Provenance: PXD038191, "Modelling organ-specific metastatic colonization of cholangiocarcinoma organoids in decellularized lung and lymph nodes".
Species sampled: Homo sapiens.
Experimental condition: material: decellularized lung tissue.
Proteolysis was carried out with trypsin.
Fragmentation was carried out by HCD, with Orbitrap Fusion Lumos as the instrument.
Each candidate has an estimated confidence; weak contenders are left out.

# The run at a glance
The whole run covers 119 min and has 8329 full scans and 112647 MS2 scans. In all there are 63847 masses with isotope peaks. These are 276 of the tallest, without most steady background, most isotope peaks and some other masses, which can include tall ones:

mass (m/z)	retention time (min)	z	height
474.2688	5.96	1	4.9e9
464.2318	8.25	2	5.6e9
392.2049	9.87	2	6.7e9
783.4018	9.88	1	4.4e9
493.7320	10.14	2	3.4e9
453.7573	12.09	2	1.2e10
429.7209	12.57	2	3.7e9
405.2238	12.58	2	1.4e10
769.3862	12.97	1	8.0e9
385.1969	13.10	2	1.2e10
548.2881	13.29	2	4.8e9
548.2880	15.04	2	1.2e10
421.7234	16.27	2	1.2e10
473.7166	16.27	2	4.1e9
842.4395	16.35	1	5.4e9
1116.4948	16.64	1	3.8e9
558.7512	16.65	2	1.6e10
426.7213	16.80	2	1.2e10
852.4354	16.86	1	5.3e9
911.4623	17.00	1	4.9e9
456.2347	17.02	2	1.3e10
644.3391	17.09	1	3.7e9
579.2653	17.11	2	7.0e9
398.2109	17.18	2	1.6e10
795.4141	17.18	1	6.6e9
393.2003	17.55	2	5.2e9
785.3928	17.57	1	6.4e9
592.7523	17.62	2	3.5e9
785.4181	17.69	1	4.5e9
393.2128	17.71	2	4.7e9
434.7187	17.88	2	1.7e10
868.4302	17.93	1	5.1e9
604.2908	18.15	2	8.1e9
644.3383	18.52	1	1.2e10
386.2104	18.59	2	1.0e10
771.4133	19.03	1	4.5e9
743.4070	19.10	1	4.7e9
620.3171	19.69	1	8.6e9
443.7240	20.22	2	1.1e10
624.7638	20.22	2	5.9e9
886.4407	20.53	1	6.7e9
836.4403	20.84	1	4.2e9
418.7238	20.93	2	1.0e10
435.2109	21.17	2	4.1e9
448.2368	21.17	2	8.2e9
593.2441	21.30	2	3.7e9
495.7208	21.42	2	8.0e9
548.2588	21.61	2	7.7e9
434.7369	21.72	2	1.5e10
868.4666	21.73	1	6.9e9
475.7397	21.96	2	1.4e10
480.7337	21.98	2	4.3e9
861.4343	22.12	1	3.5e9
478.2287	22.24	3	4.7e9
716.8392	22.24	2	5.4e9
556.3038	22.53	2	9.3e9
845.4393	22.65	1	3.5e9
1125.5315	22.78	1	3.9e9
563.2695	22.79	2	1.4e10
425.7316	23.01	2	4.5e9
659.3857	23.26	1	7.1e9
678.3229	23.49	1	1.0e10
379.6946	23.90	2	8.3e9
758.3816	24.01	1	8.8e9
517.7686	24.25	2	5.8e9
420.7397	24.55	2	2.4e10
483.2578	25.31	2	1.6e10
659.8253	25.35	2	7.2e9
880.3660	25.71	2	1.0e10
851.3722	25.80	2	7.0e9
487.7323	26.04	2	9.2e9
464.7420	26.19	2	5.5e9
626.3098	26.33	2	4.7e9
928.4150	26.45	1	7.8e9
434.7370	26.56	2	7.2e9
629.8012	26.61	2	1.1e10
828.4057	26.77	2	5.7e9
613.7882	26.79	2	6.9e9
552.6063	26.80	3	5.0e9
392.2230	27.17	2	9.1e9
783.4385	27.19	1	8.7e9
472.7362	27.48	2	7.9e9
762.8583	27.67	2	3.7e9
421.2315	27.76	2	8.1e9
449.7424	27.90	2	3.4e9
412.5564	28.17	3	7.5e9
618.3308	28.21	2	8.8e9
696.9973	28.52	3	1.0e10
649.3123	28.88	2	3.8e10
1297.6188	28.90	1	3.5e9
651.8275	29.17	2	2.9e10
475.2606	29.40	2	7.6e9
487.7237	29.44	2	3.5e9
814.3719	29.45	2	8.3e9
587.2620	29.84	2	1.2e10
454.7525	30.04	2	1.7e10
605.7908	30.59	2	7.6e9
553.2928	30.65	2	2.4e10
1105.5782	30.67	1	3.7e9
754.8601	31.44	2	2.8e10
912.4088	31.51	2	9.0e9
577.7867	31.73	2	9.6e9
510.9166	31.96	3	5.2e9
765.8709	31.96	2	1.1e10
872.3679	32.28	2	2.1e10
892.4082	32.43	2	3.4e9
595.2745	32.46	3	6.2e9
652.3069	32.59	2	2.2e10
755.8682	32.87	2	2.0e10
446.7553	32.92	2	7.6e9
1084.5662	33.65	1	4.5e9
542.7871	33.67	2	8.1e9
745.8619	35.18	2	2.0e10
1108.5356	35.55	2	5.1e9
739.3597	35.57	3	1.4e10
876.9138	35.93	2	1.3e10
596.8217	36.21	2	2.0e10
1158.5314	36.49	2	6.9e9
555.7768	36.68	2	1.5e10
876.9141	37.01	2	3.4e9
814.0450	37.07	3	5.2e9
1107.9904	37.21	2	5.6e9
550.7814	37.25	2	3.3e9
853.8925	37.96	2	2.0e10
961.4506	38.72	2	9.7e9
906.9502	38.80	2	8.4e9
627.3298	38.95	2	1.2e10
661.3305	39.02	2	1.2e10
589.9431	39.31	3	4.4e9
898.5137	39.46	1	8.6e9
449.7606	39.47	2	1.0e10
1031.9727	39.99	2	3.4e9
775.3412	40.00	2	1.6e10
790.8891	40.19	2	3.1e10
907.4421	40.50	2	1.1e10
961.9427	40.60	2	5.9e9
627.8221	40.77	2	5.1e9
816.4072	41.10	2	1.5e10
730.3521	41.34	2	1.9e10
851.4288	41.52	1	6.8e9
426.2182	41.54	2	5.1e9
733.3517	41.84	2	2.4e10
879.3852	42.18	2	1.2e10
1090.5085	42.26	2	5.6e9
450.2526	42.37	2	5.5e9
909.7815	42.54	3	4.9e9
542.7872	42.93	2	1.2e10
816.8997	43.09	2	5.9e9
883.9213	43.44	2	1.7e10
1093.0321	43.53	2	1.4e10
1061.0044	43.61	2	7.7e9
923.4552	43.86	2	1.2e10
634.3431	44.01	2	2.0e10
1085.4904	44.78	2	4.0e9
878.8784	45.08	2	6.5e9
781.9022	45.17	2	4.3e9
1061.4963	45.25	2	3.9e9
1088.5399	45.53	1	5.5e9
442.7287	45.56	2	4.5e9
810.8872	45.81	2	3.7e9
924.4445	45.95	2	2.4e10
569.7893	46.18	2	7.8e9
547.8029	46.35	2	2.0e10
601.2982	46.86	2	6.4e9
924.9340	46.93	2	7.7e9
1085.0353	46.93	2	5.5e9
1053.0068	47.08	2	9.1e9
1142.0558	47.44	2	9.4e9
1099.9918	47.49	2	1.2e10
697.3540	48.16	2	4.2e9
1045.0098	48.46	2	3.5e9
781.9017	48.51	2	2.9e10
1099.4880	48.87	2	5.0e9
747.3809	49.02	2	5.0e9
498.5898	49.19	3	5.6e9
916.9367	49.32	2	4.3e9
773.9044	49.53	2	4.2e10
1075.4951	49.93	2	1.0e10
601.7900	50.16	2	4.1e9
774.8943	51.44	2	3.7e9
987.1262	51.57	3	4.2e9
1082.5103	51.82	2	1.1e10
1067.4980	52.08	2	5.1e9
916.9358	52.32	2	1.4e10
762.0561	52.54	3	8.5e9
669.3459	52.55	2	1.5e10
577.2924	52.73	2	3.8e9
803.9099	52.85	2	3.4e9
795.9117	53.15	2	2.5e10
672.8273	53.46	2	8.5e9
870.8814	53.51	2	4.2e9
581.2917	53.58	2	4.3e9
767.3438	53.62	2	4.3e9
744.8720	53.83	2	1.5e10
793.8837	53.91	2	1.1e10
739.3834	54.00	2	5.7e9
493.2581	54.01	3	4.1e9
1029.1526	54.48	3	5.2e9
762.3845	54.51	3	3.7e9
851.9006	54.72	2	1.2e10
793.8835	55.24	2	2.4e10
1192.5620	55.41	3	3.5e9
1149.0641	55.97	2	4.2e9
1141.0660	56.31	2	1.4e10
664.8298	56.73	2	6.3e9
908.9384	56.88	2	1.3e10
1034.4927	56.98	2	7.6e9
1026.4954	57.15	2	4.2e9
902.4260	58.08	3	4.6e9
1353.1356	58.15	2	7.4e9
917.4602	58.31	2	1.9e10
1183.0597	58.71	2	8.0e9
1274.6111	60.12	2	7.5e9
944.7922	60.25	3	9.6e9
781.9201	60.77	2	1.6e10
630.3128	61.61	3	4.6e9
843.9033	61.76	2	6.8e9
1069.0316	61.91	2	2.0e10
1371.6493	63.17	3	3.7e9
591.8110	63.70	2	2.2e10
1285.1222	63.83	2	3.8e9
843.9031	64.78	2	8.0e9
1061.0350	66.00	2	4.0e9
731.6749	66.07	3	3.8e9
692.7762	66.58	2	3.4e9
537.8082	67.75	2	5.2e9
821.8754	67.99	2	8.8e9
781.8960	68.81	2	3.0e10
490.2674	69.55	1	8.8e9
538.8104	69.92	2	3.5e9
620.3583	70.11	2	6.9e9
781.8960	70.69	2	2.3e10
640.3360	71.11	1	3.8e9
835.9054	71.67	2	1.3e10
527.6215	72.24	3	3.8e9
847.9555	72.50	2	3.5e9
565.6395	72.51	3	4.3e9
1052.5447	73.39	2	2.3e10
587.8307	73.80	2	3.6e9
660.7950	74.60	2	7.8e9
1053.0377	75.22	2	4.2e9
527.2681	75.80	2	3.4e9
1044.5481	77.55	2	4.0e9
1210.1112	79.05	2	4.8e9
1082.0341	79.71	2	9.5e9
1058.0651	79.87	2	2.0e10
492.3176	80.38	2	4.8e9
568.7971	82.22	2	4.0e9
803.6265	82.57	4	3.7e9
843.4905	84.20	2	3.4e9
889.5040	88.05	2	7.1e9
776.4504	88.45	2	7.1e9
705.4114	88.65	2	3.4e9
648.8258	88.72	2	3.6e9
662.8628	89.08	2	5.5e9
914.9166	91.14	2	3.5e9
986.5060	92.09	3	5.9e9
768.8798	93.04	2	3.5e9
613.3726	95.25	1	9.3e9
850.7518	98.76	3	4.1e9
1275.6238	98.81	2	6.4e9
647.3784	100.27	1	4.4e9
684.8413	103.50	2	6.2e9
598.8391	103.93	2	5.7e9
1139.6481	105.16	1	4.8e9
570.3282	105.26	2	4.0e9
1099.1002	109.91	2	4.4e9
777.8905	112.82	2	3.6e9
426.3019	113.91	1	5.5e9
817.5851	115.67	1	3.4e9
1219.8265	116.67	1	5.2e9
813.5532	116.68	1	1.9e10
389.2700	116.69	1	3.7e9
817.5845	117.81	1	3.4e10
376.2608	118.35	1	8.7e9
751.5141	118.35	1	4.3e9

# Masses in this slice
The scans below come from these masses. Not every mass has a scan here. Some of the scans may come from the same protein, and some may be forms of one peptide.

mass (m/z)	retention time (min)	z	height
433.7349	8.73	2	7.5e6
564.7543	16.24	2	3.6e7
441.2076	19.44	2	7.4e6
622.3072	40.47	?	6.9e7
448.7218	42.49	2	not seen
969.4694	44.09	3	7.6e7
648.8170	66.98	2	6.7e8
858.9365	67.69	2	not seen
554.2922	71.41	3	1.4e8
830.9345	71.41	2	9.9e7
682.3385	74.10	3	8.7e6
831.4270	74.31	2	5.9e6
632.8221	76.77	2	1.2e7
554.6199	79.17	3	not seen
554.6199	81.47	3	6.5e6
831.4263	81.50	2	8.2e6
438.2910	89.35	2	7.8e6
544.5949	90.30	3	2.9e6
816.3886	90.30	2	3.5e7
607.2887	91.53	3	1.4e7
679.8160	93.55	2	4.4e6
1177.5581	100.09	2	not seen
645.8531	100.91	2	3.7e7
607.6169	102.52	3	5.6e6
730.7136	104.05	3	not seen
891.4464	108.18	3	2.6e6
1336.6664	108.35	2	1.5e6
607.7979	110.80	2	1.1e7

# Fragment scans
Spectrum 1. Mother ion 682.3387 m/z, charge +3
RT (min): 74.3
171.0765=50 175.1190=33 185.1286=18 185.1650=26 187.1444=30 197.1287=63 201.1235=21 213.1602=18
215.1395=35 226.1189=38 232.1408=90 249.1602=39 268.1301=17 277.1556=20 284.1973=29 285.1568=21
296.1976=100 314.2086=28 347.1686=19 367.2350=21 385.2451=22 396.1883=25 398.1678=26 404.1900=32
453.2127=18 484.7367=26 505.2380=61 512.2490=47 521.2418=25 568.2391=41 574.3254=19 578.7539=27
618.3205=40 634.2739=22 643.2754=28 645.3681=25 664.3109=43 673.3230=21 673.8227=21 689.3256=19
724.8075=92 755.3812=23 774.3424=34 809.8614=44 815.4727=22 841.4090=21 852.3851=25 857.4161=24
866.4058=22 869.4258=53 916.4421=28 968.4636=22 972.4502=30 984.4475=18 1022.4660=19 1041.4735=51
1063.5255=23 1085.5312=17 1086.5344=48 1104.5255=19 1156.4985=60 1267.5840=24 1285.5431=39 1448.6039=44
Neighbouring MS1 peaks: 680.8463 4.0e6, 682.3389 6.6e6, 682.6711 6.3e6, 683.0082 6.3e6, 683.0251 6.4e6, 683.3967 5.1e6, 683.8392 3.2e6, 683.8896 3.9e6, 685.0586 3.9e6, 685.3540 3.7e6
Explained peaks: 175.1190 is y1 +R, 232.1408 is y2 +G, 347.1686 is y3 +N[Deamidated], 404.1900 is y4 +G, 505.2380 is y5 +T, 618.3205 is y6 +L, 755.3812 is y7 +H, 869.4258 is y9 +GG, 984.4475 is y10 +D, 1041.4735 is y11 +G, 521.2418 is y11^2+, 1156.4985 is y12 +D, 578.7539 is y12^2+, 1285.5431 is y13 +E, 643.2754 is y13^2+, 1448.6039 is y14 +Y, 724.8075 is y14^2+, 774.3424 is y15^2+ +V, 809.8614 is y16^2+ +A, 866.4058 is y17^2+ +I, 215.1395 is b2 +IT, 314.2086 is b3 +V, 634.2739 is y13-H2O^2+, 197.1287 is b2-H2O, 296.1976 is b3-H2O, 187.1444 is a2, 185.1286 is int IA, 185.1650 is int VI-CO, 201.1235 is int TV, 213.1602 is int VI, 284.1973 is int VIA, 385.2451 is int TVIA
What it could be:
#1 ITVIAVYEDGDGGHLTGN[Deamidated]GR - confident
Protein: Collagen alpha-1(XII) chain (COL12A1, Q99715)

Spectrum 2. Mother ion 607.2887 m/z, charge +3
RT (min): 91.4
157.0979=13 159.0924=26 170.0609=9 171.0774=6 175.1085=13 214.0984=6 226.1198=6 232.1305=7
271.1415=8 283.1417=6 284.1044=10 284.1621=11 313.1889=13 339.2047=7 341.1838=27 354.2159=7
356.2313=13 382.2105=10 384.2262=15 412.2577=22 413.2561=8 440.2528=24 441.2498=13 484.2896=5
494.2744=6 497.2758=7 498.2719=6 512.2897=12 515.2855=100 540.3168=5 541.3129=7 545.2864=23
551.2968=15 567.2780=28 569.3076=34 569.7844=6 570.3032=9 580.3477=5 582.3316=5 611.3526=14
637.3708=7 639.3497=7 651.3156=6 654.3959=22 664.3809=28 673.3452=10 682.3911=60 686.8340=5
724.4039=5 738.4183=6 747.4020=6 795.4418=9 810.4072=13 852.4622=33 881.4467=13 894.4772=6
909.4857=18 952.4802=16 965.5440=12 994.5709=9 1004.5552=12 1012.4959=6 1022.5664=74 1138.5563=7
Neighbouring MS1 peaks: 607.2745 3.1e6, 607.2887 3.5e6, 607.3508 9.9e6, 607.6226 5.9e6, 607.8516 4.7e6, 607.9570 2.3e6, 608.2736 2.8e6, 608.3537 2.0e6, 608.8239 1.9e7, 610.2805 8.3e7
Explained peaks: 545.2864 is y4, 673.3452 is y5 +Q, 810.4072 is y6 +H, 881.4467 is y7 +A, 952.4802 is y8 +A, 1138.5563 is y9 +W, 569.7844 is y9^2+, 651.3156 is y10^2+ +Y, 686.8340 is y11^2+ +A, 284.1044 is b2-NH3, 159.0924 is imm W
What it could be:
#1 WNFAYWAAHQPWSR - fairly confident
Protein: Bone marrow proteoglycan (PRG2, P13727)

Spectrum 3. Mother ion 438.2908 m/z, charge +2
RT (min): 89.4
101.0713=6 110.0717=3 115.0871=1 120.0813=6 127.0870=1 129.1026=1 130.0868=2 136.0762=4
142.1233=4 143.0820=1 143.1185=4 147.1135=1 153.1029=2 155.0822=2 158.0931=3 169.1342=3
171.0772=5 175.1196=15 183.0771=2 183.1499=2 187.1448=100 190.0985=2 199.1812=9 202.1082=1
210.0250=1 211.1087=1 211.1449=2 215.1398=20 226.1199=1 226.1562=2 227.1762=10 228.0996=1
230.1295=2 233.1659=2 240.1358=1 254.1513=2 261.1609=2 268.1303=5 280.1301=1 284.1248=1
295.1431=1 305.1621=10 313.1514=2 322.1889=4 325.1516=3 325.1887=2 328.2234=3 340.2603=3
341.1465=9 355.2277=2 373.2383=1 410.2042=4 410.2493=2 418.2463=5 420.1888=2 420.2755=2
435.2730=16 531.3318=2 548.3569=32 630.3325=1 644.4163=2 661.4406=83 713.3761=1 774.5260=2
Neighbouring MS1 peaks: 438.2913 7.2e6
Explained peaks: 175.1196 is y1 +R, 322.1889 is y2 +F, 435.2730 is y3 +L, 548.3569 is y4 +L, 661.4406 is y5 +I, 774.5260 is y6 +I, 215.1398 is b2 +TI, 328.2234 is b3 +I, 158.0931 is y1-NH3, 305.1621 is y2-NH3, 418.2463 is y3-NH3, 531.3318 is y4-NH3, 644.4163 is y5-NH3, 187.1448 is a2, 199.1812 is int II-CO, 227.1762 is int II, 233.1659 is int LF-CO, 261.1609 is int LF, 340.2603 is int IIL, 120.0813 is imm F
What it could be:
#1 TIILLFR - confident
Protein: Collagen alpha-1(XII) chain (COL12A1, Q99715) (or a close relative)

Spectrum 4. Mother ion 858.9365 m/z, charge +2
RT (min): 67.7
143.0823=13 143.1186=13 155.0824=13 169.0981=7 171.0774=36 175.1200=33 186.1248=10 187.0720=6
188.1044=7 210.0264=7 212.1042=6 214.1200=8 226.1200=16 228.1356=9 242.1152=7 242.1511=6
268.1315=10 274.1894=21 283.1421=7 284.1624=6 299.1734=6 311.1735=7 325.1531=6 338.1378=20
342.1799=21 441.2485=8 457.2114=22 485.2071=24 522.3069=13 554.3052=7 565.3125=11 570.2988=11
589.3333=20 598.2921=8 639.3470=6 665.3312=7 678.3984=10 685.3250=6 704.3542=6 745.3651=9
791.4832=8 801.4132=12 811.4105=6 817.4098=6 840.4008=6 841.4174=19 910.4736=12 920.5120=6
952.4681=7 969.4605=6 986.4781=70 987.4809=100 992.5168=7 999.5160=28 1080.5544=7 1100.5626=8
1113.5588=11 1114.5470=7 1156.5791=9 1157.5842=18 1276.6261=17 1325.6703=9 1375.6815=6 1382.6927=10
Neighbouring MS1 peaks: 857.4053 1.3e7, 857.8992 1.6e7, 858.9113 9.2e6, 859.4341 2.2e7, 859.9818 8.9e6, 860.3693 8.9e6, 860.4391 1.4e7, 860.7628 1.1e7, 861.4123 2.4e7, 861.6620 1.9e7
Explained peaks: 175.1200 is y1 +R, 274.1894 is y2 +V, 589.3333 is y5 +SLD, 704.3542 is y6 +N[Deamidated], 801.4132 is y7 +P, 999.5160 is y9 +PT, 1113.5588 is y10 +N, 1276.6261 is y11 +Y, 1375.6815 is y12 +V, 214.1200 is b2 +NV, 342.1799 is b3 +Q, 441.2485 is b4 +V, 325.1531 is b3-NH3, 186.1248 is a2
What it could be:
#1 NVQVYNPTPN[Deamidated]SLDVR - confident
Protein: Collagen alpha-1(XII) chain (COL12A1, Q99715)

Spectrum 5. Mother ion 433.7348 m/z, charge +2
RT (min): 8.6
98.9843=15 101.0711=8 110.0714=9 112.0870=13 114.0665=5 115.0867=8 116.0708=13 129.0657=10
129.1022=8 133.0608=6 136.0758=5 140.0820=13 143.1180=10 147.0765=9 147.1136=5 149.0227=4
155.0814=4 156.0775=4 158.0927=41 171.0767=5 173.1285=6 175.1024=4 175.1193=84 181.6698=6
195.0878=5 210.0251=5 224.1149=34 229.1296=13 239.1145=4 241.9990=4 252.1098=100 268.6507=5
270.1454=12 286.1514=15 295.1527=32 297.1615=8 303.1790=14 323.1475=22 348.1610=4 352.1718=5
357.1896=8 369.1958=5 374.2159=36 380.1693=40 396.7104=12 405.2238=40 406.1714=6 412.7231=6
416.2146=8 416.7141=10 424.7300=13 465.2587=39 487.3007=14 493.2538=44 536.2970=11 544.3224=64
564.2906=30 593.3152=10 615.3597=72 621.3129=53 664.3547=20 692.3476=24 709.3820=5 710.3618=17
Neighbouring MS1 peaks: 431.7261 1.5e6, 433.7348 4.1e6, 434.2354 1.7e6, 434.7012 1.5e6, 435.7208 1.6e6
Explained peaks: 175.1193 is y1 +R, 374.2159 is y3 +QA, 487.3007 is y4 +L, 544.3224 is y5 +G, 405.2238 is y7^2+ +HQ, 195.0878 is b2 +GH, 323.1475 is b3 +Q, 380.1693 is b4 +G, 493.2538 is b5 +L, 621.3129 is b6 +Q, 692.3476 is b7 +A, 158.0927 is y1-NH3, 229.1296 is y2-NH3, 357.1896 is y3-NH3, 396.7104 is y7-NH3^2+, 295.1527 is a3, 352.1718 is a4, 465.2587 is a5, 593.3152 is a6, 664.3547 is a7, 424.7300 is precursor-H2O^2+, 101.0711 is imm Q, 110.0714 is imm H, 112.0870 is imm R-NH3
What it could be:
#1 GHQGLQAR - confident
Protein: THAP domain-containing protein 3 (THAP3, Q8WTV1)

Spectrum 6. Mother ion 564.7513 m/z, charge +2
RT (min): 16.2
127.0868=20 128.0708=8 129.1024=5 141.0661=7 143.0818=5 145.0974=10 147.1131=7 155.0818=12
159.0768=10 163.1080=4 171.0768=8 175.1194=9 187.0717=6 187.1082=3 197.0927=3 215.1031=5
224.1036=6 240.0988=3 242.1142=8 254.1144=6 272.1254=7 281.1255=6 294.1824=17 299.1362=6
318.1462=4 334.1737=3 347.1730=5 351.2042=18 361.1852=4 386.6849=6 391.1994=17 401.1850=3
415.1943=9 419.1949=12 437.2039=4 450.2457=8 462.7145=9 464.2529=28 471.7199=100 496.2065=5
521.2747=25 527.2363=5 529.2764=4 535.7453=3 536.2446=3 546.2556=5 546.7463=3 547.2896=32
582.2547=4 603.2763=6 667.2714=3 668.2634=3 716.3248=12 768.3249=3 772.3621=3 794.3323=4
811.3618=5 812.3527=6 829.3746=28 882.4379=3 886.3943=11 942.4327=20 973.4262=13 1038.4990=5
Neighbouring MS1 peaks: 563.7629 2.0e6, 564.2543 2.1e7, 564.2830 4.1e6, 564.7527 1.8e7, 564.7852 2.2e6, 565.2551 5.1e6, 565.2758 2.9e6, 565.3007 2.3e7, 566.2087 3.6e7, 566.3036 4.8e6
Explained peaks: nothing assigned
What it could be: not identified

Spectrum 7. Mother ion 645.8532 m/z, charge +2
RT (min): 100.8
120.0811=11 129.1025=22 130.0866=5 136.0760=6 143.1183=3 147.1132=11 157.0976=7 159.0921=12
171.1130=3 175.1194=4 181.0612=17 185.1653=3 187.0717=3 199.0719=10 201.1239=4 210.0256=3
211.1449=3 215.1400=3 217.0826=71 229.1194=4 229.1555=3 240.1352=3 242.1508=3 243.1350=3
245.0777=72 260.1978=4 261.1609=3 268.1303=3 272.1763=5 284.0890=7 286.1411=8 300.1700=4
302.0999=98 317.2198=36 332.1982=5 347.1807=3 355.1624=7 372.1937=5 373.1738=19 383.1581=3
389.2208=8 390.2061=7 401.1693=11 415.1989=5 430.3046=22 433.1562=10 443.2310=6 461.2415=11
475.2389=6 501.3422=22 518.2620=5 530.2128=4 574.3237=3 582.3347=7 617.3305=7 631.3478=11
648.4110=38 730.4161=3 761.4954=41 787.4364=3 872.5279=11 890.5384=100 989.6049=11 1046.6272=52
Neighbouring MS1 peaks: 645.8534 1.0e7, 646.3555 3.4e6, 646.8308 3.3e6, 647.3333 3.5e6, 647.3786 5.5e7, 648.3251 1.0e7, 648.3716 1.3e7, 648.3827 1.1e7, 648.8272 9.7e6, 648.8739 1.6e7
Explained peaks: 147.1132 is y1 +K, 260.1978 is y2 +I, 317.2198 is y3 +G, 430.3046 is y4 +I, 501.3422 is y5 +A, 648.4110 is y6 +F, 761.4954 is y7 +L, 890.5384 is y8 +E, 989.6049 is y9 +V, 1046.6272 is y10 +G, 245.0777 is b2 +DE, 302.0999 is b3 +G, 401.1693 is b4 +V, 530.2128 is b5 +E, 129.1025 is y1-H2O, 130.0866 is y1-NH3, 872.5279 is y8-H2O, 284.0890 is b3-H2O, 383.1581 is b4-H2O, 217.0826 is a2, 373.1738 is a4, 143.1183 is int IG-CO, 157.0976 is int GV, 171.1130 is int IG, 187.0717 is int EG, 201.1239 is int VE-CO, 215.1400 is int EL-CO, 229.1194 is int VE, 242.1508 is int AIG, 243.1350 is int EL, 261.1609 is int LF, 268.1303 is int EGV-H2O, 286.1411 is int EGV, 332.1982 is int LFA, 372.1937 is int ELF-H2O, 389.2208 is int FAIG, 390.2061 is int ELF, 461.2415 is int ELFA, 120.0811 is imm F
What it could be:
#1 DEGVELFAIGIK - confident
Protein: Collagen alpha-1(XII) chain (COL12A1, Q99715)

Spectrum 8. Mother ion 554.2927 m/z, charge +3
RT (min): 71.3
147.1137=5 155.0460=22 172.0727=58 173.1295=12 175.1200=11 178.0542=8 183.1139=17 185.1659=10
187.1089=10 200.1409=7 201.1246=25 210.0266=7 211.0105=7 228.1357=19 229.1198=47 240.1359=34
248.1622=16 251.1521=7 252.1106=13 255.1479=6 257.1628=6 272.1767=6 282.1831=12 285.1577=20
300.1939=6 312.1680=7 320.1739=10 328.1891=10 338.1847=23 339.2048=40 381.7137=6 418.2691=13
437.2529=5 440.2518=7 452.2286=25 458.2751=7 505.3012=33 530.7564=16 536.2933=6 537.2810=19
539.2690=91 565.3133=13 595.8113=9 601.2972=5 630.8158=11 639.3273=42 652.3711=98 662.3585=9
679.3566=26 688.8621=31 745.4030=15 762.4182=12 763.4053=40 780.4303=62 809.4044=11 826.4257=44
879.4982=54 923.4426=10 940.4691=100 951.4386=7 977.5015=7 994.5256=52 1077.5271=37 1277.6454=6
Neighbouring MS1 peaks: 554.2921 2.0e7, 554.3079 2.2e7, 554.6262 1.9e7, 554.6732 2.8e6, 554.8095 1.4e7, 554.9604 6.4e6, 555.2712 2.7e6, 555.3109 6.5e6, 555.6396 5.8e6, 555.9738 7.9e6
Explained peaks: 175.1200 is y1 +R, 338.1847 is y2 +Y, 452.2286 is y3 +N, 565.3133 is y4 +I, 679.3566 is y5 +N, 826.4257 is y6 +F, 940.4691 is y7 +N, 1077.5271 is y8 +H, 539.2690 is y8^2+, 595.8113 is y9^2+ +I, 1277.6454 is y10 +S, 639.3273 is y10^2+, 688.8621 is y11^2+ +V, 745.4030 is y12^2+ +L, 172.0727 is b2 +GN, 285.1577 is b3 +L, 320.1739 is y2-H2O, 809.4044 is y6-NH3, 923.4426 is y7-NH3, 530.7564 is y8-NH3^2+, 630.8158 is y10-NH3^2+, 155.0460 is b2-NH3, 257.1628 is a3, 173.1295 is int SI-CO, 183.1139 is int SI-H2O, 187.1089 is int VS, 200.1409 is int NL-CO, 201.1246 is int SI, 228.1357 is int NL, 251.1521 is int IH, 252.1106 is int HN, 282.1831 is int LVS-H2O, 300.1939 is int LVS, 437.2529 is int VSIH
What it could be:
#1 GNLVSIHNFNINYR - confident
Protein: Bone marrow proteoglycan (PRG2, P13727)

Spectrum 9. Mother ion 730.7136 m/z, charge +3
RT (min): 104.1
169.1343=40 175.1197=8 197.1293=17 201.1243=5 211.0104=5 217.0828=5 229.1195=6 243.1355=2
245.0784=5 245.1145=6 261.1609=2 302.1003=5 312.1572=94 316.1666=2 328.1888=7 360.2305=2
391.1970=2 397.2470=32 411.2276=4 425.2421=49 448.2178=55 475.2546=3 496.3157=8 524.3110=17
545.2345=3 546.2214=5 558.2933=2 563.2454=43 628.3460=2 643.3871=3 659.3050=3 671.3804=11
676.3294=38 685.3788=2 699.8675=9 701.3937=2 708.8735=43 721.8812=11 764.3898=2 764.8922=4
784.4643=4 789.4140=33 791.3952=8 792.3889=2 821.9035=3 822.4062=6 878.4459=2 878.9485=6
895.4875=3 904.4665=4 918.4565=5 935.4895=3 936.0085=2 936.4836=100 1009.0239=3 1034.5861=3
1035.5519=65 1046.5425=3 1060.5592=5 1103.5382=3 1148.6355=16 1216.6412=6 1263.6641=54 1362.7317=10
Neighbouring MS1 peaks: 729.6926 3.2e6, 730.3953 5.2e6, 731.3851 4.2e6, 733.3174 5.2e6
Explained peaks: nothing assigned
What it could be: unassigned

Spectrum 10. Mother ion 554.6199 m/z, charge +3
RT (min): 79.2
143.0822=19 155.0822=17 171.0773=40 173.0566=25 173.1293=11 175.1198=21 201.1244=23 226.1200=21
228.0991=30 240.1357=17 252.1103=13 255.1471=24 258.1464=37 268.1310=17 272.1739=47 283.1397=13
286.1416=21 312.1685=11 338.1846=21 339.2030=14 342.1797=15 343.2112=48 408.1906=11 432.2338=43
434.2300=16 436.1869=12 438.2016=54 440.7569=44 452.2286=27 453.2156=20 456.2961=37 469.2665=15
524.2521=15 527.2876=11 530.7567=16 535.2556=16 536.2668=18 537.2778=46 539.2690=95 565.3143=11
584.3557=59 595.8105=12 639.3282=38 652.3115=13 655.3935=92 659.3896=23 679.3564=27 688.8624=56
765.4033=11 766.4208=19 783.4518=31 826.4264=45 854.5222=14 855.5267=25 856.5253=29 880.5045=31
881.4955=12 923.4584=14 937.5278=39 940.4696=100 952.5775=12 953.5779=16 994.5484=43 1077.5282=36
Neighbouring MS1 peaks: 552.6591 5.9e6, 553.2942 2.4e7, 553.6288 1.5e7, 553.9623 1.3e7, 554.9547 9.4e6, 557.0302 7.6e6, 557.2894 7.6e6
Relative to scan 8, the neutral mass is about 0.98 Da heavier. The peaks in common include scan 8's y5, y6, y7, y8, y8^2+, y9^2+, y10^2+ and y11^2+. Moved by the same mass: scan 8's b2 to 173.0566, b3 to 286.1416.
Explained peaks: 175.1198 is y1 +R, 338.1846 is y2 +Y, 452.2286 is y3 +N, 565.3143 is y4 +I, 679.3564 is y5 +N, 826.4264 is y6 +F, 940.4696 is y7 +N, 1077.5282 is y8 +H, 539.2690 is y8^2+, 595.8105 is y9^2+ +I, 639.3282 is y10^2+ +S, 688.8624 is y11^2+ +V, 173.0566 is b2 +GN[Deamidated], 286.1416 is b3 +L, 530.7567 is y8-NH3^2+, 268.1310 is b3-H2O, 258.1464 is a3, 342.1797 is int NIN
What it could be:
#1 GN[Deamidated]LVSIHNFNINYR - confident
Protein: Bone marrow proteoglycan (PRG2, P13727)

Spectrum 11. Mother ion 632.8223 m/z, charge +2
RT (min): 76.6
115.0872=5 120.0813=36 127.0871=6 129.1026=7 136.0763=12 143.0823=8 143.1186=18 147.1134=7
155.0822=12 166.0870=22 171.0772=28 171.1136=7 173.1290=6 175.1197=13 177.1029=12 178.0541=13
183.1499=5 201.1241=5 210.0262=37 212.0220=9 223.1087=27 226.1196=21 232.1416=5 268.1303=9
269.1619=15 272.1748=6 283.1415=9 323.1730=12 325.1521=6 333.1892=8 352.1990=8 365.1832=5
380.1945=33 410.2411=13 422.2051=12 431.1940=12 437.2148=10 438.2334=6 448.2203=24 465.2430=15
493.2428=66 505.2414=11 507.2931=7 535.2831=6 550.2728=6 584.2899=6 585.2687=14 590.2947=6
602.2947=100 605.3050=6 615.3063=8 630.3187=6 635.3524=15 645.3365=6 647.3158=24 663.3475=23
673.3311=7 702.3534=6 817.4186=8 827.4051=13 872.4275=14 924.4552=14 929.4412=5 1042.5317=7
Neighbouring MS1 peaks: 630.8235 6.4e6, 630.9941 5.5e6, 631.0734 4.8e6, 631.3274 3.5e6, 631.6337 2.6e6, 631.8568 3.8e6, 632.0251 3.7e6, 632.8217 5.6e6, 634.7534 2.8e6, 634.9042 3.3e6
Explained peaks: 175.1197 is y1 +R, 448.2203 is y4 +GES, 673.3311 is y6 +PQ, 827.4051 is y8 +PG, 924.4552 is y9 +P, 171.1136 is b2 +GL, 438.2334 is b5 +P[Oxidation]GP, 535.2831 is b6 +P, 817.4186 is b9 +GPQ, 431.1940 is y4-NH3, 323.1730 is b4-H2O, 143.1186 is a2, 410.2411 is a5, 507.2931 is a6
What it could be:
#1 GLP[Oxidation]GPPGPQGESR - leaning
Protein: Collagen alpha-1(XII) chain (COL12A1, Q99715), if the peptide is right

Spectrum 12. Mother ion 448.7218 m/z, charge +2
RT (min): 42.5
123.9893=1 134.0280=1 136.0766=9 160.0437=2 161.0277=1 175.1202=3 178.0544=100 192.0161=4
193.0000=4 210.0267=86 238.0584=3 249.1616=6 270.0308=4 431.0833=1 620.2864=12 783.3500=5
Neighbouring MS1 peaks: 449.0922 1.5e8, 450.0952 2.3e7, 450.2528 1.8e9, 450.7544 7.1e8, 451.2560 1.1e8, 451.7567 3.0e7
Explained peaks: 175.1202 is y1 +R, 620.2864 is y5, 783.3500 is y6 +Y, 249.1616 is a2, 136.0766 is imm Y
What it could be:
#1 LYGC[Carbamidomethyl]LDR - fairly confident
Protein: Matrix metalloproteinase-23 (MMP23B, O75900)

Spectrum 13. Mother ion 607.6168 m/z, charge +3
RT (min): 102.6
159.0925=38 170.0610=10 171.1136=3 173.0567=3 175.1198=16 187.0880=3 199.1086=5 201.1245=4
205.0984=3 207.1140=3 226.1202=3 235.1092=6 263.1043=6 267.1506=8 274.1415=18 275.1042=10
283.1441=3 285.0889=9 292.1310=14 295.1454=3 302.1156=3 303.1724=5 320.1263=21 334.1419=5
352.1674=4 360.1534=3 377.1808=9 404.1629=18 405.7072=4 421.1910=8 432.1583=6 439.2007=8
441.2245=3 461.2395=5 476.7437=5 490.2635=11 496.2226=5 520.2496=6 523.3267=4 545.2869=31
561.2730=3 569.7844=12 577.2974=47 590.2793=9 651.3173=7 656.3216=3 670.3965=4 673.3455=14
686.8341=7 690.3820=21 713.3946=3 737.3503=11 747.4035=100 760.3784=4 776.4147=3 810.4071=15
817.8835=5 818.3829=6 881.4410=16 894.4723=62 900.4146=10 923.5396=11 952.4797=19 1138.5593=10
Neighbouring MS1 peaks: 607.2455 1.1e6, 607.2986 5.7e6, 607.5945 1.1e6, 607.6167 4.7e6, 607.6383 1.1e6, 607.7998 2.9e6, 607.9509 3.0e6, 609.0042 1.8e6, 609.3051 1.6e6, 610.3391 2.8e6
Against scan 2, this peptide measures about 0.98 Da heavier. The peaks in common include that scan's y5, y6, y7, y8, y9, y9^2+, y10^2+ and y11^2+.
Explained peaks: 175.1198 is y1 +R, 545.2869 is y4 +PWS, 673.3455 is y5 +Q, 810.4071 is y6 +H, 405.7072 is y6^2+, 881.4410 is y7 +A, 441.2245 is y7^2+, 952.4797 is y8 +A, 476.7437 is y8^2+, 1138.5593 is y9 +W, 569.7844 is y9^2+, 651.3173 is y10^2+ +Y, 686.8341 is y11^2+ +A, 817.8835 is y13^2+ +N[Deamidated]F, 302.1156 is b2 +WN[Deamidated], 656.3216 is y5-NH3, 561.2730 is y9-NH3^2+, 285.0889 is b2-NH3, 432.1583 is b3-NH3, 421.1910 is a3, 334.1419 is int N[Deamidated]FA, 159.0925 is imm W, 818.3829 is y13^2+ iso1
What it could be:
#1 WN[Deamidated]FAYWAAHQPWSR - confident
Protein: Bone marrow proteoglycan (PRG2, P13727)

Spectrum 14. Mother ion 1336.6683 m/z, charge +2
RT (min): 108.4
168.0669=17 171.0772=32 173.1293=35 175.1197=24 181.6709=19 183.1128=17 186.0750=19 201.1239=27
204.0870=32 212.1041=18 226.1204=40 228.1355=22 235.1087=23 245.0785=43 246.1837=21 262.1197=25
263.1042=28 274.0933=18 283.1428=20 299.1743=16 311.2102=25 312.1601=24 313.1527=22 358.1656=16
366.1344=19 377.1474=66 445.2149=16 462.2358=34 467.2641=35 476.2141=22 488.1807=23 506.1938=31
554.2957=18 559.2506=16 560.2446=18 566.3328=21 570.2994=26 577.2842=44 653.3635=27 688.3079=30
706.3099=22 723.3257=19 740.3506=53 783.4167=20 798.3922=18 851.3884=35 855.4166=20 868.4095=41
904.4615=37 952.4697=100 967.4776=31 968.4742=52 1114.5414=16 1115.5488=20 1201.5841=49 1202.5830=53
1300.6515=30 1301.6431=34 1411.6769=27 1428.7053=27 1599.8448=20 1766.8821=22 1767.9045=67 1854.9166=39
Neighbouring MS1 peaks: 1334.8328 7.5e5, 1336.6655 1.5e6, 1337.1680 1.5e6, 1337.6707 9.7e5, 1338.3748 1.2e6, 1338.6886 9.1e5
Explained peaks: 246.1837 is y2 +VK, 577.2842 is y5 +SDE, 740.3506 is y6 +Y, 868.4095 is y7 +Q, 967.4776 is y8 +V, 1114.5414 is y9 +F, 1201.5841 is y10 +S, 1300.6515 is y11 +V, 1428.7053 is y12 +Q, 1766.8821 is y16, 201.1239 is b2 +TV, 462.2358 is b5 +GGF, 706.3099 is b7 +DE, 723.3257 is y6-NH3, 851.3884 is y7-NH3, 1411.6769 is y12-NH3, 183.1128 is b2-H2O, 559.2506 is b6-H2O, 173.1293 is a2, 226.1204 is int PAG, 262.1197 is int GGF, 299.1743 is int GIQ, 313.1527 is int SPAG, 358.1656 is int DEI, 366.1344 is int YSD, 377.1474 is int GGFD, 467.2641 is int PAGIQ, 566.3328 is int PAGIQV, 1115.5488 is y9 iso1, 1202.5830 is y10 iso1
What it could be:
#1 TVGGFDEISPAGIQVSFVQYSDEVK - confident
Protein: Collagen alpha-1(XII) chain (COL12A1, Q99715)

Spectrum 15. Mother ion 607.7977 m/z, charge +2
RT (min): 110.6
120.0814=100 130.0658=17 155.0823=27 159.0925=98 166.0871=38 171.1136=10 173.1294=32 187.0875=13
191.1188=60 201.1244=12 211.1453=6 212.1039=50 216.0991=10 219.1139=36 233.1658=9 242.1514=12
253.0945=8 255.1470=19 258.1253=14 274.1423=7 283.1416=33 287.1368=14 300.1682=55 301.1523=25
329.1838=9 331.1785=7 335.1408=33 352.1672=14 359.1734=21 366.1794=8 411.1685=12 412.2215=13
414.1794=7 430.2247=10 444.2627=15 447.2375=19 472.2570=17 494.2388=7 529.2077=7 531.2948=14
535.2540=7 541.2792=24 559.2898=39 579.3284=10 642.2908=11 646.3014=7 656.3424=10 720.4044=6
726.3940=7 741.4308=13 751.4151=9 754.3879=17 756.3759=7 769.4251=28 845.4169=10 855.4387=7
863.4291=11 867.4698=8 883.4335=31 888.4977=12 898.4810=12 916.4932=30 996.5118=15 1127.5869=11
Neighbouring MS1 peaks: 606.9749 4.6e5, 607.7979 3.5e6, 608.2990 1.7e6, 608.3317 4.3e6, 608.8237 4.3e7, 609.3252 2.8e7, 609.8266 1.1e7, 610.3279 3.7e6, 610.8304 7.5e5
Explained peaks: 166.0871 is y1 +F, 352.1672 is y2 +W, 201.1244 is b2 +SL, 329.1838 is b3 +Q, 863.4291 is b8, 412.2215 is b4-H2O, 559.2898 is b5-H2O, 845.4169 is b8-H2O, 173.1294 is a2, 287.1368 is int SQA, 120.0814 is imm F, 159.0925 is imm W
What it could be:
#1 SLQTFSQAWF - leaning
Protein: Bone marrow proteoglycan (PRG2, P13727), if the peptide is right

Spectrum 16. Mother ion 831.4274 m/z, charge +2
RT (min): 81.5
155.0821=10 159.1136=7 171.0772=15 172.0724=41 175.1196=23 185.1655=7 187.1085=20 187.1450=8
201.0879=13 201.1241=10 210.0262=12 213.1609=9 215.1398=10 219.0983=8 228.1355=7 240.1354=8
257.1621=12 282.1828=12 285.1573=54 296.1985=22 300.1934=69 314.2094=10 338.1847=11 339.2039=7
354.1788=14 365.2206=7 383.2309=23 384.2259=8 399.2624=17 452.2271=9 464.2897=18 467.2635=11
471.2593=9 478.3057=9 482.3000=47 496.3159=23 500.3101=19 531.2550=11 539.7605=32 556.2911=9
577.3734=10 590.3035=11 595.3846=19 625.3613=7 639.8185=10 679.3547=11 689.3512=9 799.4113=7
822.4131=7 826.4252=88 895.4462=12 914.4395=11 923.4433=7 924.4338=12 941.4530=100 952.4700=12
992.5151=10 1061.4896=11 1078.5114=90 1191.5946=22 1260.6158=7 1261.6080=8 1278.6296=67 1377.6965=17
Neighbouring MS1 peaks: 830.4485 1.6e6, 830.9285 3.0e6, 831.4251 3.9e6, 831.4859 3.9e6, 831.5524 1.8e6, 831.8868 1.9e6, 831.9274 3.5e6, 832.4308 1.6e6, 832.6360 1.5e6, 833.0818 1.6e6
The same neutral mass as scan 10, in a different charge state, but 2 min later. A modification may sit on another residue here, which would move the fragments between the two sites. The peaks in common include scan 10's y1, y2, y3, y5 and y6.
Explained peaks: 175.1196 is y1 +R, 338.1847 is y2 +Y, 452.2271 is y3 +N, 679.3547 is y5 +NI, 826.4252 is y6 +F, 941.4530 is y7 +N[Deamidated], 1078.5114 is y8 +H, 539.7605 is y8^2+, 1191.5946 is y9 +I, 1278.6296 is y10 +S, 639.8185 is y10^2+, 1377.6965 is y11 +V, 689.3512 is y11^2+, 172.0724 is b2 +GN, 285.1573 is b3 +L, 384.2259 is b4 +V, 471.2593 is b5 +S, 924.4338 is y7-NH3, 1061.4896 is y8-NH3, 1260.6158 is y10-H2O, 1261.6080 is y10-NH3, 257.1621 is a3, 159.1136 is int VS-CO, 185.1655 is int LV-CO, 187.1085 is int VS, 201.1241 is int SI, 213.1609 is int LV, 228.1355 is int NL, 282.1828 is int LVS-H2O, 300.1934 is int LVS
What it could be:
#1 GNLVSIHN[Deamidated]FNINYR - confident
Protein: Bone marrow proteoglycan (PRG2, P13727)

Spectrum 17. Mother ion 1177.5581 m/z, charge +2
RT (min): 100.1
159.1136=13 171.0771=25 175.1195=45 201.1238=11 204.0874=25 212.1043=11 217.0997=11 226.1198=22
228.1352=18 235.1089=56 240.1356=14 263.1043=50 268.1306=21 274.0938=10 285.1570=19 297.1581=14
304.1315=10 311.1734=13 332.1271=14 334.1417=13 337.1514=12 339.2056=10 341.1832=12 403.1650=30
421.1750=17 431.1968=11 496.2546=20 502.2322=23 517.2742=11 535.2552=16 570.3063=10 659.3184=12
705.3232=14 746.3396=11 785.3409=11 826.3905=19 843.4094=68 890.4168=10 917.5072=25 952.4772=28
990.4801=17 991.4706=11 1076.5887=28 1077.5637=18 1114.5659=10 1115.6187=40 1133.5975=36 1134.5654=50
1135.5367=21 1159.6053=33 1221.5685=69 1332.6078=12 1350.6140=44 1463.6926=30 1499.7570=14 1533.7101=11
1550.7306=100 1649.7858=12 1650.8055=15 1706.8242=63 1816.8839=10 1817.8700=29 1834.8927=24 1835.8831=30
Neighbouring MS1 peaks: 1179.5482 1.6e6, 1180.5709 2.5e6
Explained peaks: 175.1195 is y1 +R, 496.2546 is y4 +SAY, 659.3184 is y5 +Y, 746.3396 is y6 +S, 843.4094 is y7 +P, 990.4801 is y8 +F, 1221.5685 is y11 +SGS, 1350.6140 is y12 +E, 1463.6926 is y13 +L, 1550.7306 is y14 +S, 1649.7858 is y15 +V, 1706.8242 is y16 +G, 1834.8927 is y17 +Q, 263.1043 is b2 +N[Deamidated]F, 334.1417 is b3 +A, 421.1750 is b4 +S, 705.3232 is b7 +VQG, 826.3905 is y7-NH3, 1332.6078 is y12-H2O, 1533.7101 is y14-NH3, 1816.8839 is y17-H2O, 1817.8700 is y17-NH3, 403.1650 is b4-H2O, 502.2322 is b5-H2O, 235.1089 is a2, 201.1238 is int SL, 228.1352 is int VQ, 285.1570 is int VQG, 1835.8831 is y17 iso1
What it could be:
#1 N[Deamidated]FASVQGVSLESGSFPSYSAYR - confident
Protein: Collagen alpha-1(XII) chain (COL12A1, Q99715)

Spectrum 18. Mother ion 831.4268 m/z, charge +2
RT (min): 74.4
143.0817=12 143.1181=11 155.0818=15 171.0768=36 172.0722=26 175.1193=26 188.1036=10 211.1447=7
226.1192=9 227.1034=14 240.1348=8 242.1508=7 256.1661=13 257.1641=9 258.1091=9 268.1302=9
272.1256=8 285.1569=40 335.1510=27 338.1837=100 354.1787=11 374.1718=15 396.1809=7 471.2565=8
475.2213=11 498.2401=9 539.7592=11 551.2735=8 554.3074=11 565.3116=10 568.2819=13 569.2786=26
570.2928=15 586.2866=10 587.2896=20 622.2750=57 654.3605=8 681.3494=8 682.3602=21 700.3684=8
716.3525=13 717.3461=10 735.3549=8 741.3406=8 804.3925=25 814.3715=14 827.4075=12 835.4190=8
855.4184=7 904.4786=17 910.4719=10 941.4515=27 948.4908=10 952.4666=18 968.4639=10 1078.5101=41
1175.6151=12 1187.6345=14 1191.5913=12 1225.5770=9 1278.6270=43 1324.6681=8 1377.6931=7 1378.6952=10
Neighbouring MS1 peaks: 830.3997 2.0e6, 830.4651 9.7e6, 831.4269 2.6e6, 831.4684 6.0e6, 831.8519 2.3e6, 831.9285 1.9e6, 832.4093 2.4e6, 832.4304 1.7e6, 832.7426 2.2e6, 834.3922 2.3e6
The same neutral mass as scan 10, in a different charge state, but 5 min earlier. A modification may sit on another residue here, which would move the fragments between the two sites. Recurring here: that scan's y1, y2 and y4.
Explained peaks: 175.1193 is y1 +R, 338.1837 is y2 +Y, 565.3116 is y4 +IN, 827.4075 is y6 +FN[Deamidated], 941.4515 is y7 +N, 1078.5101 is y8 +H, 539.7592 is y8^2+, 1191.5913 is y9 +I, 1278.6270 is y10 +S, 1377.6931 is y11 +V, 172.0722 is b2 +GN, 285.1569 is b3 +L, 471.2565 is b5 +VS, 1324.6681 is b12, 268.1302 is b3-NH3, 257.1641 is a3, 1378.6952 is y11 iso1
What it could be:
#1 GNLVSIHNFN[Deamidated]INYR - tentative
#2 GNLVSIHNFNIN[Deamidated]YR - tentative
The fragments leave the site open.
Protein: Bone marrow proteoglycan (PRG2, P13727)

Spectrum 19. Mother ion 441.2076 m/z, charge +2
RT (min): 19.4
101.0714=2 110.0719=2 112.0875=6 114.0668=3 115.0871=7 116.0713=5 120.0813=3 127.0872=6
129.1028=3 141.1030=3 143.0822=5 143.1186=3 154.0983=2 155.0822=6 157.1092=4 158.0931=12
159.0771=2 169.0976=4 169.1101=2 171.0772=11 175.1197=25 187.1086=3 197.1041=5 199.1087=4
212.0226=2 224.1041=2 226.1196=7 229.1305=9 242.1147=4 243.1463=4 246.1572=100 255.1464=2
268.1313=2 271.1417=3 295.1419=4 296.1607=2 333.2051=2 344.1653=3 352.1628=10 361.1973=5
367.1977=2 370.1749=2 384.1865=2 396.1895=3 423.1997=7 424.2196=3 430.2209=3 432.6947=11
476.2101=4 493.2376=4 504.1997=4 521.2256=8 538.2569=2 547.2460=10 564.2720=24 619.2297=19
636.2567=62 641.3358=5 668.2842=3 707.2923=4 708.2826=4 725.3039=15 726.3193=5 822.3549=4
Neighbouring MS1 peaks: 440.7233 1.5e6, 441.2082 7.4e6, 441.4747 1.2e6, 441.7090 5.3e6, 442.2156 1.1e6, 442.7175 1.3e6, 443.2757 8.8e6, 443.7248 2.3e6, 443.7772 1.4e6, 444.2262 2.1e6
Explained peaks: 175.1197 is y1 +R, 246.1572 is y2 +A, 668.2842 is y5 +FC[Carbamidomethyl]D, 725.3039 is y6 +G, 361.1973 is b3 +RGF, 521.2256 is b4 +C[Carbamidomethyl], 636.2567 is b5 +D, 707.2923 is b6 +A, 157.1092 is y1-H2O, 158.0931 is y1-NH3, 229.1305 is y2-NH3, 708.2826 is y6-NH3, 197.1041 is b2-NH3, 344.1653 is b3-NH3, 504.1997 is b4-NH3, 619.2297 is b5-NH3, 333.2051 is a3, 493.2376 is a4, 432.6947 is precursor-NH3^2+, 112.0875 is imm R-NH3, 120.0813 is imm F
What it could be:
#1 RGFC[Carbamidomethyl]DAR - confident
Protein: Matrix metalloproteinase-23 (MMP23B, O75900)

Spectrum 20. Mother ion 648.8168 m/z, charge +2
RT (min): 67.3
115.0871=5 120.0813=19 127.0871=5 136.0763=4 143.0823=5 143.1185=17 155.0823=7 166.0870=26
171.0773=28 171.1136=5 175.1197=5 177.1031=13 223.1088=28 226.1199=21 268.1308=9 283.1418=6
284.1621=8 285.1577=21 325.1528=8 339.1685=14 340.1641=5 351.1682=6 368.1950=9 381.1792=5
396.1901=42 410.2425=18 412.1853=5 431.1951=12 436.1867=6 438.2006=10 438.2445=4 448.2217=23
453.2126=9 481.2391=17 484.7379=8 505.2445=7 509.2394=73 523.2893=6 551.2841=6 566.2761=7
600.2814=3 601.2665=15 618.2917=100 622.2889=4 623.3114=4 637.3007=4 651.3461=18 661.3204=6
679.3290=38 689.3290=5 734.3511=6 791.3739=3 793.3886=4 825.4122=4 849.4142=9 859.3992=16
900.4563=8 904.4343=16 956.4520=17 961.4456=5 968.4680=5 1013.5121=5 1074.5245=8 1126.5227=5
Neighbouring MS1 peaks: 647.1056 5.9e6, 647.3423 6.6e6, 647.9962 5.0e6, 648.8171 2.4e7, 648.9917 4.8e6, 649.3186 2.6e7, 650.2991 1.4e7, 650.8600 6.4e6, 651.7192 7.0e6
Explained peaks: 175.1197 is y1 +R, 448.2217 is y4 +GES, 689.3290 is y6 +P[Oxidation]Q, 859.3992 is y8 +P[Oxidation]G, 956.4520 is y9 +P, 1126.5227 is y11 +P[Oxidation]G, 171.1136 is b2 +GL, 284.1621 is b3 +P[Oxidation], 438.2445 is b5 +GP, 551.2841 is b6 +P[Oxidation], 849.4142 is b9 +GP[Oxidation]Q, 431.1951 is y4-NH3, 143.1185 is a2, 410.2425 is a5, 523.2893 is a6
What it could be:
#1 GLP[Oxidation]GPP[Oxidation]GP[Oxidation]QGESR - tentative
Protein: Collagen alpha-1(XII) chain (COL12A1, Q99715), if the peptide is right

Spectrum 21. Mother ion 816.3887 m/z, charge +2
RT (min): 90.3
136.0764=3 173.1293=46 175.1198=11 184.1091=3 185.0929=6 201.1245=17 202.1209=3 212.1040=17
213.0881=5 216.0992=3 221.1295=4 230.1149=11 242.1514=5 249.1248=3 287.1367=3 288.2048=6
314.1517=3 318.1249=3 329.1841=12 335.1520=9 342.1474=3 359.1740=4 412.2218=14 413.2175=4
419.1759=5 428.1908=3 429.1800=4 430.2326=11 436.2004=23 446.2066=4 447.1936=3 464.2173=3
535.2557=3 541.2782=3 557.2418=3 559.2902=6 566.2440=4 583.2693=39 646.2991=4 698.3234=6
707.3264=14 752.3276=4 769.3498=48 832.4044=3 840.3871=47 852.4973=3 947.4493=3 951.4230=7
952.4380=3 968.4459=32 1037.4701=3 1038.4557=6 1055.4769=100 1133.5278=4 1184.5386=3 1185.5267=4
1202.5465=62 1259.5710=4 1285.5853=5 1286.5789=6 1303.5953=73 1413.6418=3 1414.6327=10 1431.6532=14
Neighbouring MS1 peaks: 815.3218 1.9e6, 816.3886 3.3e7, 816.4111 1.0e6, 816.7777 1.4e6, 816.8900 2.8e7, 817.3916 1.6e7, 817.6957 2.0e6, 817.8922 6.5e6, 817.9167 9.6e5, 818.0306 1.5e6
Explained peaks: 175.1198 is y1 +R, 335.1520 is y2 +C[Carbamidomethyl], 436.2004 is y3 +T, 583.2693 is y4 +F, 769.3498 is y5 +W, 840.3871 is y6 +A, 968.4459 is y7 +Q, 1055.4769 is y8 +S, 1202.5465 is y9 +F, 1303.5953 is y10 +T, 1431.6532 is y11 +Q, 201.1245 is b2 +SL, 329.1841 is b3 +Q, 430.2326 is b4 +T, 318.1249 is y2-NH3, 419.1759 is y3-NH3, 566.2440 is y4-NH3, 752.3276 is y5-NH3, 951.4230 is y7-NH3, 1037.4701 is y8-H2O, 1038.4557 is y8-NH3, 1184.5386 is y9-H2O, 1185.5267 is y9-NH3, 1285.5853 is y10-H2O, 1286.5789 is y10-NH3, 1413.6418 is y11-H2O, 1414.6327 is y11-NH3, 707.3264 is y11-H2O^2+, 412.2218 is b4-H2O, 559.2902 is b5-H2O, 173.1293 is a2, 202.1209 is int QT-CO, 212.1040 is int QT-H2O, 216.0992 is int SQ, 221.1295 is int TF-CO, 230.1149 is int QT, 242.1514 is int LQ, 249.1248 is int TF, 287.1367 is int SQA, 464.2173 is int QTFS
What it could be:
#1 SLQTFSQAWFTC[Carbamidomethyl]R - confident
Protein: Bone marrow proteoglycan (PRG2, P13727)

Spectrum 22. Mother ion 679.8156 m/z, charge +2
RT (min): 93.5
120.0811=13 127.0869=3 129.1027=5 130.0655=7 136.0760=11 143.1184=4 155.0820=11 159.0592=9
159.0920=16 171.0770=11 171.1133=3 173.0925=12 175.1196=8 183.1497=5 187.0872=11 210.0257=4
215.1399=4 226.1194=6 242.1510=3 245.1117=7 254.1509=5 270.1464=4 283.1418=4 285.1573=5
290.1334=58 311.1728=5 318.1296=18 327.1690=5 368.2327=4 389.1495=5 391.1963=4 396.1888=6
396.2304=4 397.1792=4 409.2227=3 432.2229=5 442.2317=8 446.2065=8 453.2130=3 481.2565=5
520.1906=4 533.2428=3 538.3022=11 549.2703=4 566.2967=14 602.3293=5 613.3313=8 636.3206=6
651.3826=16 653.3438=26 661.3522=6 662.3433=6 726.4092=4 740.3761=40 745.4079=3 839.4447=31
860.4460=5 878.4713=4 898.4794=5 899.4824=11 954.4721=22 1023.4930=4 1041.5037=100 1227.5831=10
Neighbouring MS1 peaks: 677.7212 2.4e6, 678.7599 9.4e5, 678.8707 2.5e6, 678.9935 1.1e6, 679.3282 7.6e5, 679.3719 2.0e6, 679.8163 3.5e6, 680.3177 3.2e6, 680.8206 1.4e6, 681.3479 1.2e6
Explained peaks: 175.1196 is y1 +R, 409.2227 is y3 +SF, 653.3438 is y5 +PF, 740.3761 is y6 +S, 839.4447 is y7 +V, 954.4721 is y8 +D, 1041.5037 is y9 +S, 1227.5831 is y10 +W, 318.1296 is b2 +MW, 520.1906 is b4 +SD, 636.3206 is y5-NH3, 1023.4930 is y9-H2O, 290.1334 is a2, 389.1495 is int WSD, 120.0811 is imm F, 159.0920 is imm W
What it could be:
#1 MWSDVSPFSFR - confident
Protein: Matrix metalloproteinase-23 (MMP23B, O75900)

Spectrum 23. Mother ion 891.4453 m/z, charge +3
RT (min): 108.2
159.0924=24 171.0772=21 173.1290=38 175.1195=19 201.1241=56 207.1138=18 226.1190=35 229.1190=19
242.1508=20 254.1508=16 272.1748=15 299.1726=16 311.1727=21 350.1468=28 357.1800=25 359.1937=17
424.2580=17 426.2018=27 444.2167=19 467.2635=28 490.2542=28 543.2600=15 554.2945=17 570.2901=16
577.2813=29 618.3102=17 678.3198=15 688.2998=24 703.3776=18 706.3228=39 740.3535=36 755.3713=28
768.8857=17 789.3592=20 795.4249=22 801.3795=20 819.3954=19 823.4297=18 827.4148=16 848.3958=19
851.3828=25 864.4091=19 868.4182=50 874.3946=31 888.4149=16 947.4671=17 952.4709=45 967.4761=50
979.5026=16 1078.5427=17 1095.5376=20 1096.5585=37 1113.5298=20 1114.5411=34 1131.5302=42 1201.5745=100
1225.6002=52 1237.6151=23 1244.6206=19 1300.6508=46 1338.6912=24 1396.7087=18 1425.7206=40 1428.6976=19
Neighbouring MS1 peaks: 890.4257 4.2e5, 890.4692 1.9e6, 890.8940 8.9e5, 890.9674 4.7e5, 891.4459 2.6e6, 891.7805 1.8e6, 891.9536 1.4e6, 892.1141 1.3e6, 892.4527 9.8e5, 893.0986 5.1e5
Same neutral mass as scan 14, in a different charge state and at about the same time. Shared peaks include that scan's y5, y6, y7, y8, y9, y10, y11 and y12.
Explained peaks: 490.2542 is y4, 577.2813 is y5 +S, 740.3535 is y6 +Y, 868.4182 is y7 +Q, 967.4761 is y8 +V, 1114.5411 is y9 +F, 1201.5745 is y10 +S, 1300.6508 is y11 +V, 1428.6976 is y12 +Q, 201.1241 is b2 +TV, 819.3954 is b8, 1131.5302 is b12, 1244.6206 is b13 +I, 851.3828 is y7-NH3, 444.2167 is b5-H2O, 688.2998 is b7-H2O, 801.3795 is b8-H2O, 888.4149 is b9-H2O, 1113.5298 is b12-H2O, 173.1290 is a2, 226.1190 is int PAG, 229.1190 is int EV, 242.1508 is int IQ, 299.1726 is int GIQ, 467.2635 is int PAGIQ
What it could be:
#1 TVGGFDEISPAGIQVSFVQYSDEVK - confident
Protein: Collagen alpha-1(XII) chain (COL12A1, Q99715)

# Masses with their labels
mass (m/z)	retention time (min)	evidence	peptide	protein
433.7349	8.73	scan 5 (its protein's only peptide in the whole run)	GHQGLQAR	THAP3 (rests on one peptide)
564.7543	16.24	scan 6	not assigned	-
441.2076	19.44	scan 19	RGFC[Carbamidomethyl]DAR	MMP23B
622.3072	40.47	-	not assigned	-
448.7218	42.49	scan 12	LYGC[Carbamidomethyl]LDR	MMP23B
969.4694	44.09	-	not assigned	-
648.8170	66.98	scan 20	GLP[Oxidation]GPP[Oxidation]GP[Oxidation]QGESR (only a guess)	COL12A1, if the peptide is right
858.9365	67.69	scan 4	NVQVYNPTPN[Deamidated]SLDVR	COL12A1
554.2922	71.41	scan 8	GNLVSIHNFNINYR	PRG2
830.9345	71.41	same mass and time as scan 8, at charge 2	GNLVSIHNFNINYR	PRG2
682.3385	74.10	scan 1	ITVIAVYEDGDGGHLTGN[Deamidated]GR	COL12A1
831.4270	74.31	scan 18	GNLVSIHNFN[Deamidated]INYR (site uncertain)	PRG2
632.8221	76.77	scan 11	GLP[Oxidation]GPPGPQGESR (uncertain)	COL12A1, if the peptide is right
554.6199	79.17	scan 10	GN[Deamidated]LVSIHNFNINYR	PRG2
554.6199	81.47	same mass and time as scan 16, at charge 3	GNLVSIHN[Deamidated]FNINYR	PRG2
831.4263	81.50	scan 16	GNLVSIHN[Deamidated]FNINYR	PRG2
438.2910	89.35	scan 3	TIILLFR	COL12A1 (or a close relative)
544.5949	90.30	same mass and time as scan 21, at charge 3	SLQTFSQAWFTC[Carbamidomethyl]R	PRG2
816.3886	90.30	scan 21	SLQTFSQAWFTC[Carbamidomethyl]R	PRG2
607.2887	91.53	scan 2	WNFAYWAAHQPWSR	PRG2
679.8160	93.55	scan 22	MWSDVSPFSFR	MMP23B
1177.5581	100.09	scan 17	N[Deamidated]FASVQGVSLESGSFPSYSAYR	COL12A1
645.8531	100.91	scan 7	DEGVELFAIGIK	COL12A1
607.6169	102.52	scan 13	WN[Deamidated]FAYWAAHQPWSR	PRG2
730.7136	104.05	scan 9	not assigned	-
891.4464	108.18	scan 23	TVGGFDEISPAGIQVSFVQYSDEVK	COL12A1
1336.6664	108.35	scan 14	TVGGFDEISPAGIQVSFVQYSDEVK	COL12A1
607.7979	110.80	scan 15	SLQTFSQAWF (uncertain)	PRG2, if the peptide is right

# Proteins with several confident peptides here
- Scans 1, 3, 4, 7, 14, 17 and 23: 6 peptides of Collagen alpha-1(XII) chain (COL12A1, Q99715). These scans cover residues 1325-1336, 1939-1953, 2093-2112, 2349-2373, 2533-2554 and 2578-2584 of its 3063 residues. 1 of the peptides could also come from a close relative. Scans 11 and 20 may belong here too.
- Scans 2, 8, 10, 13, 16, 18 and 21: 3 peptides of Bone marrow proteoglycan (PRG2, P13727). These scans cover residues 114-126, 131-144 and 180-193 of its 222 residues. Scan 15 may belong here too.
- Scans 12, 19 and 22: 3 peptides of Matrix metalloproteinase-23 (MMP23B, O75900). These scans cover residues 120-130, 252-258 and 268-274 of its 390 residues.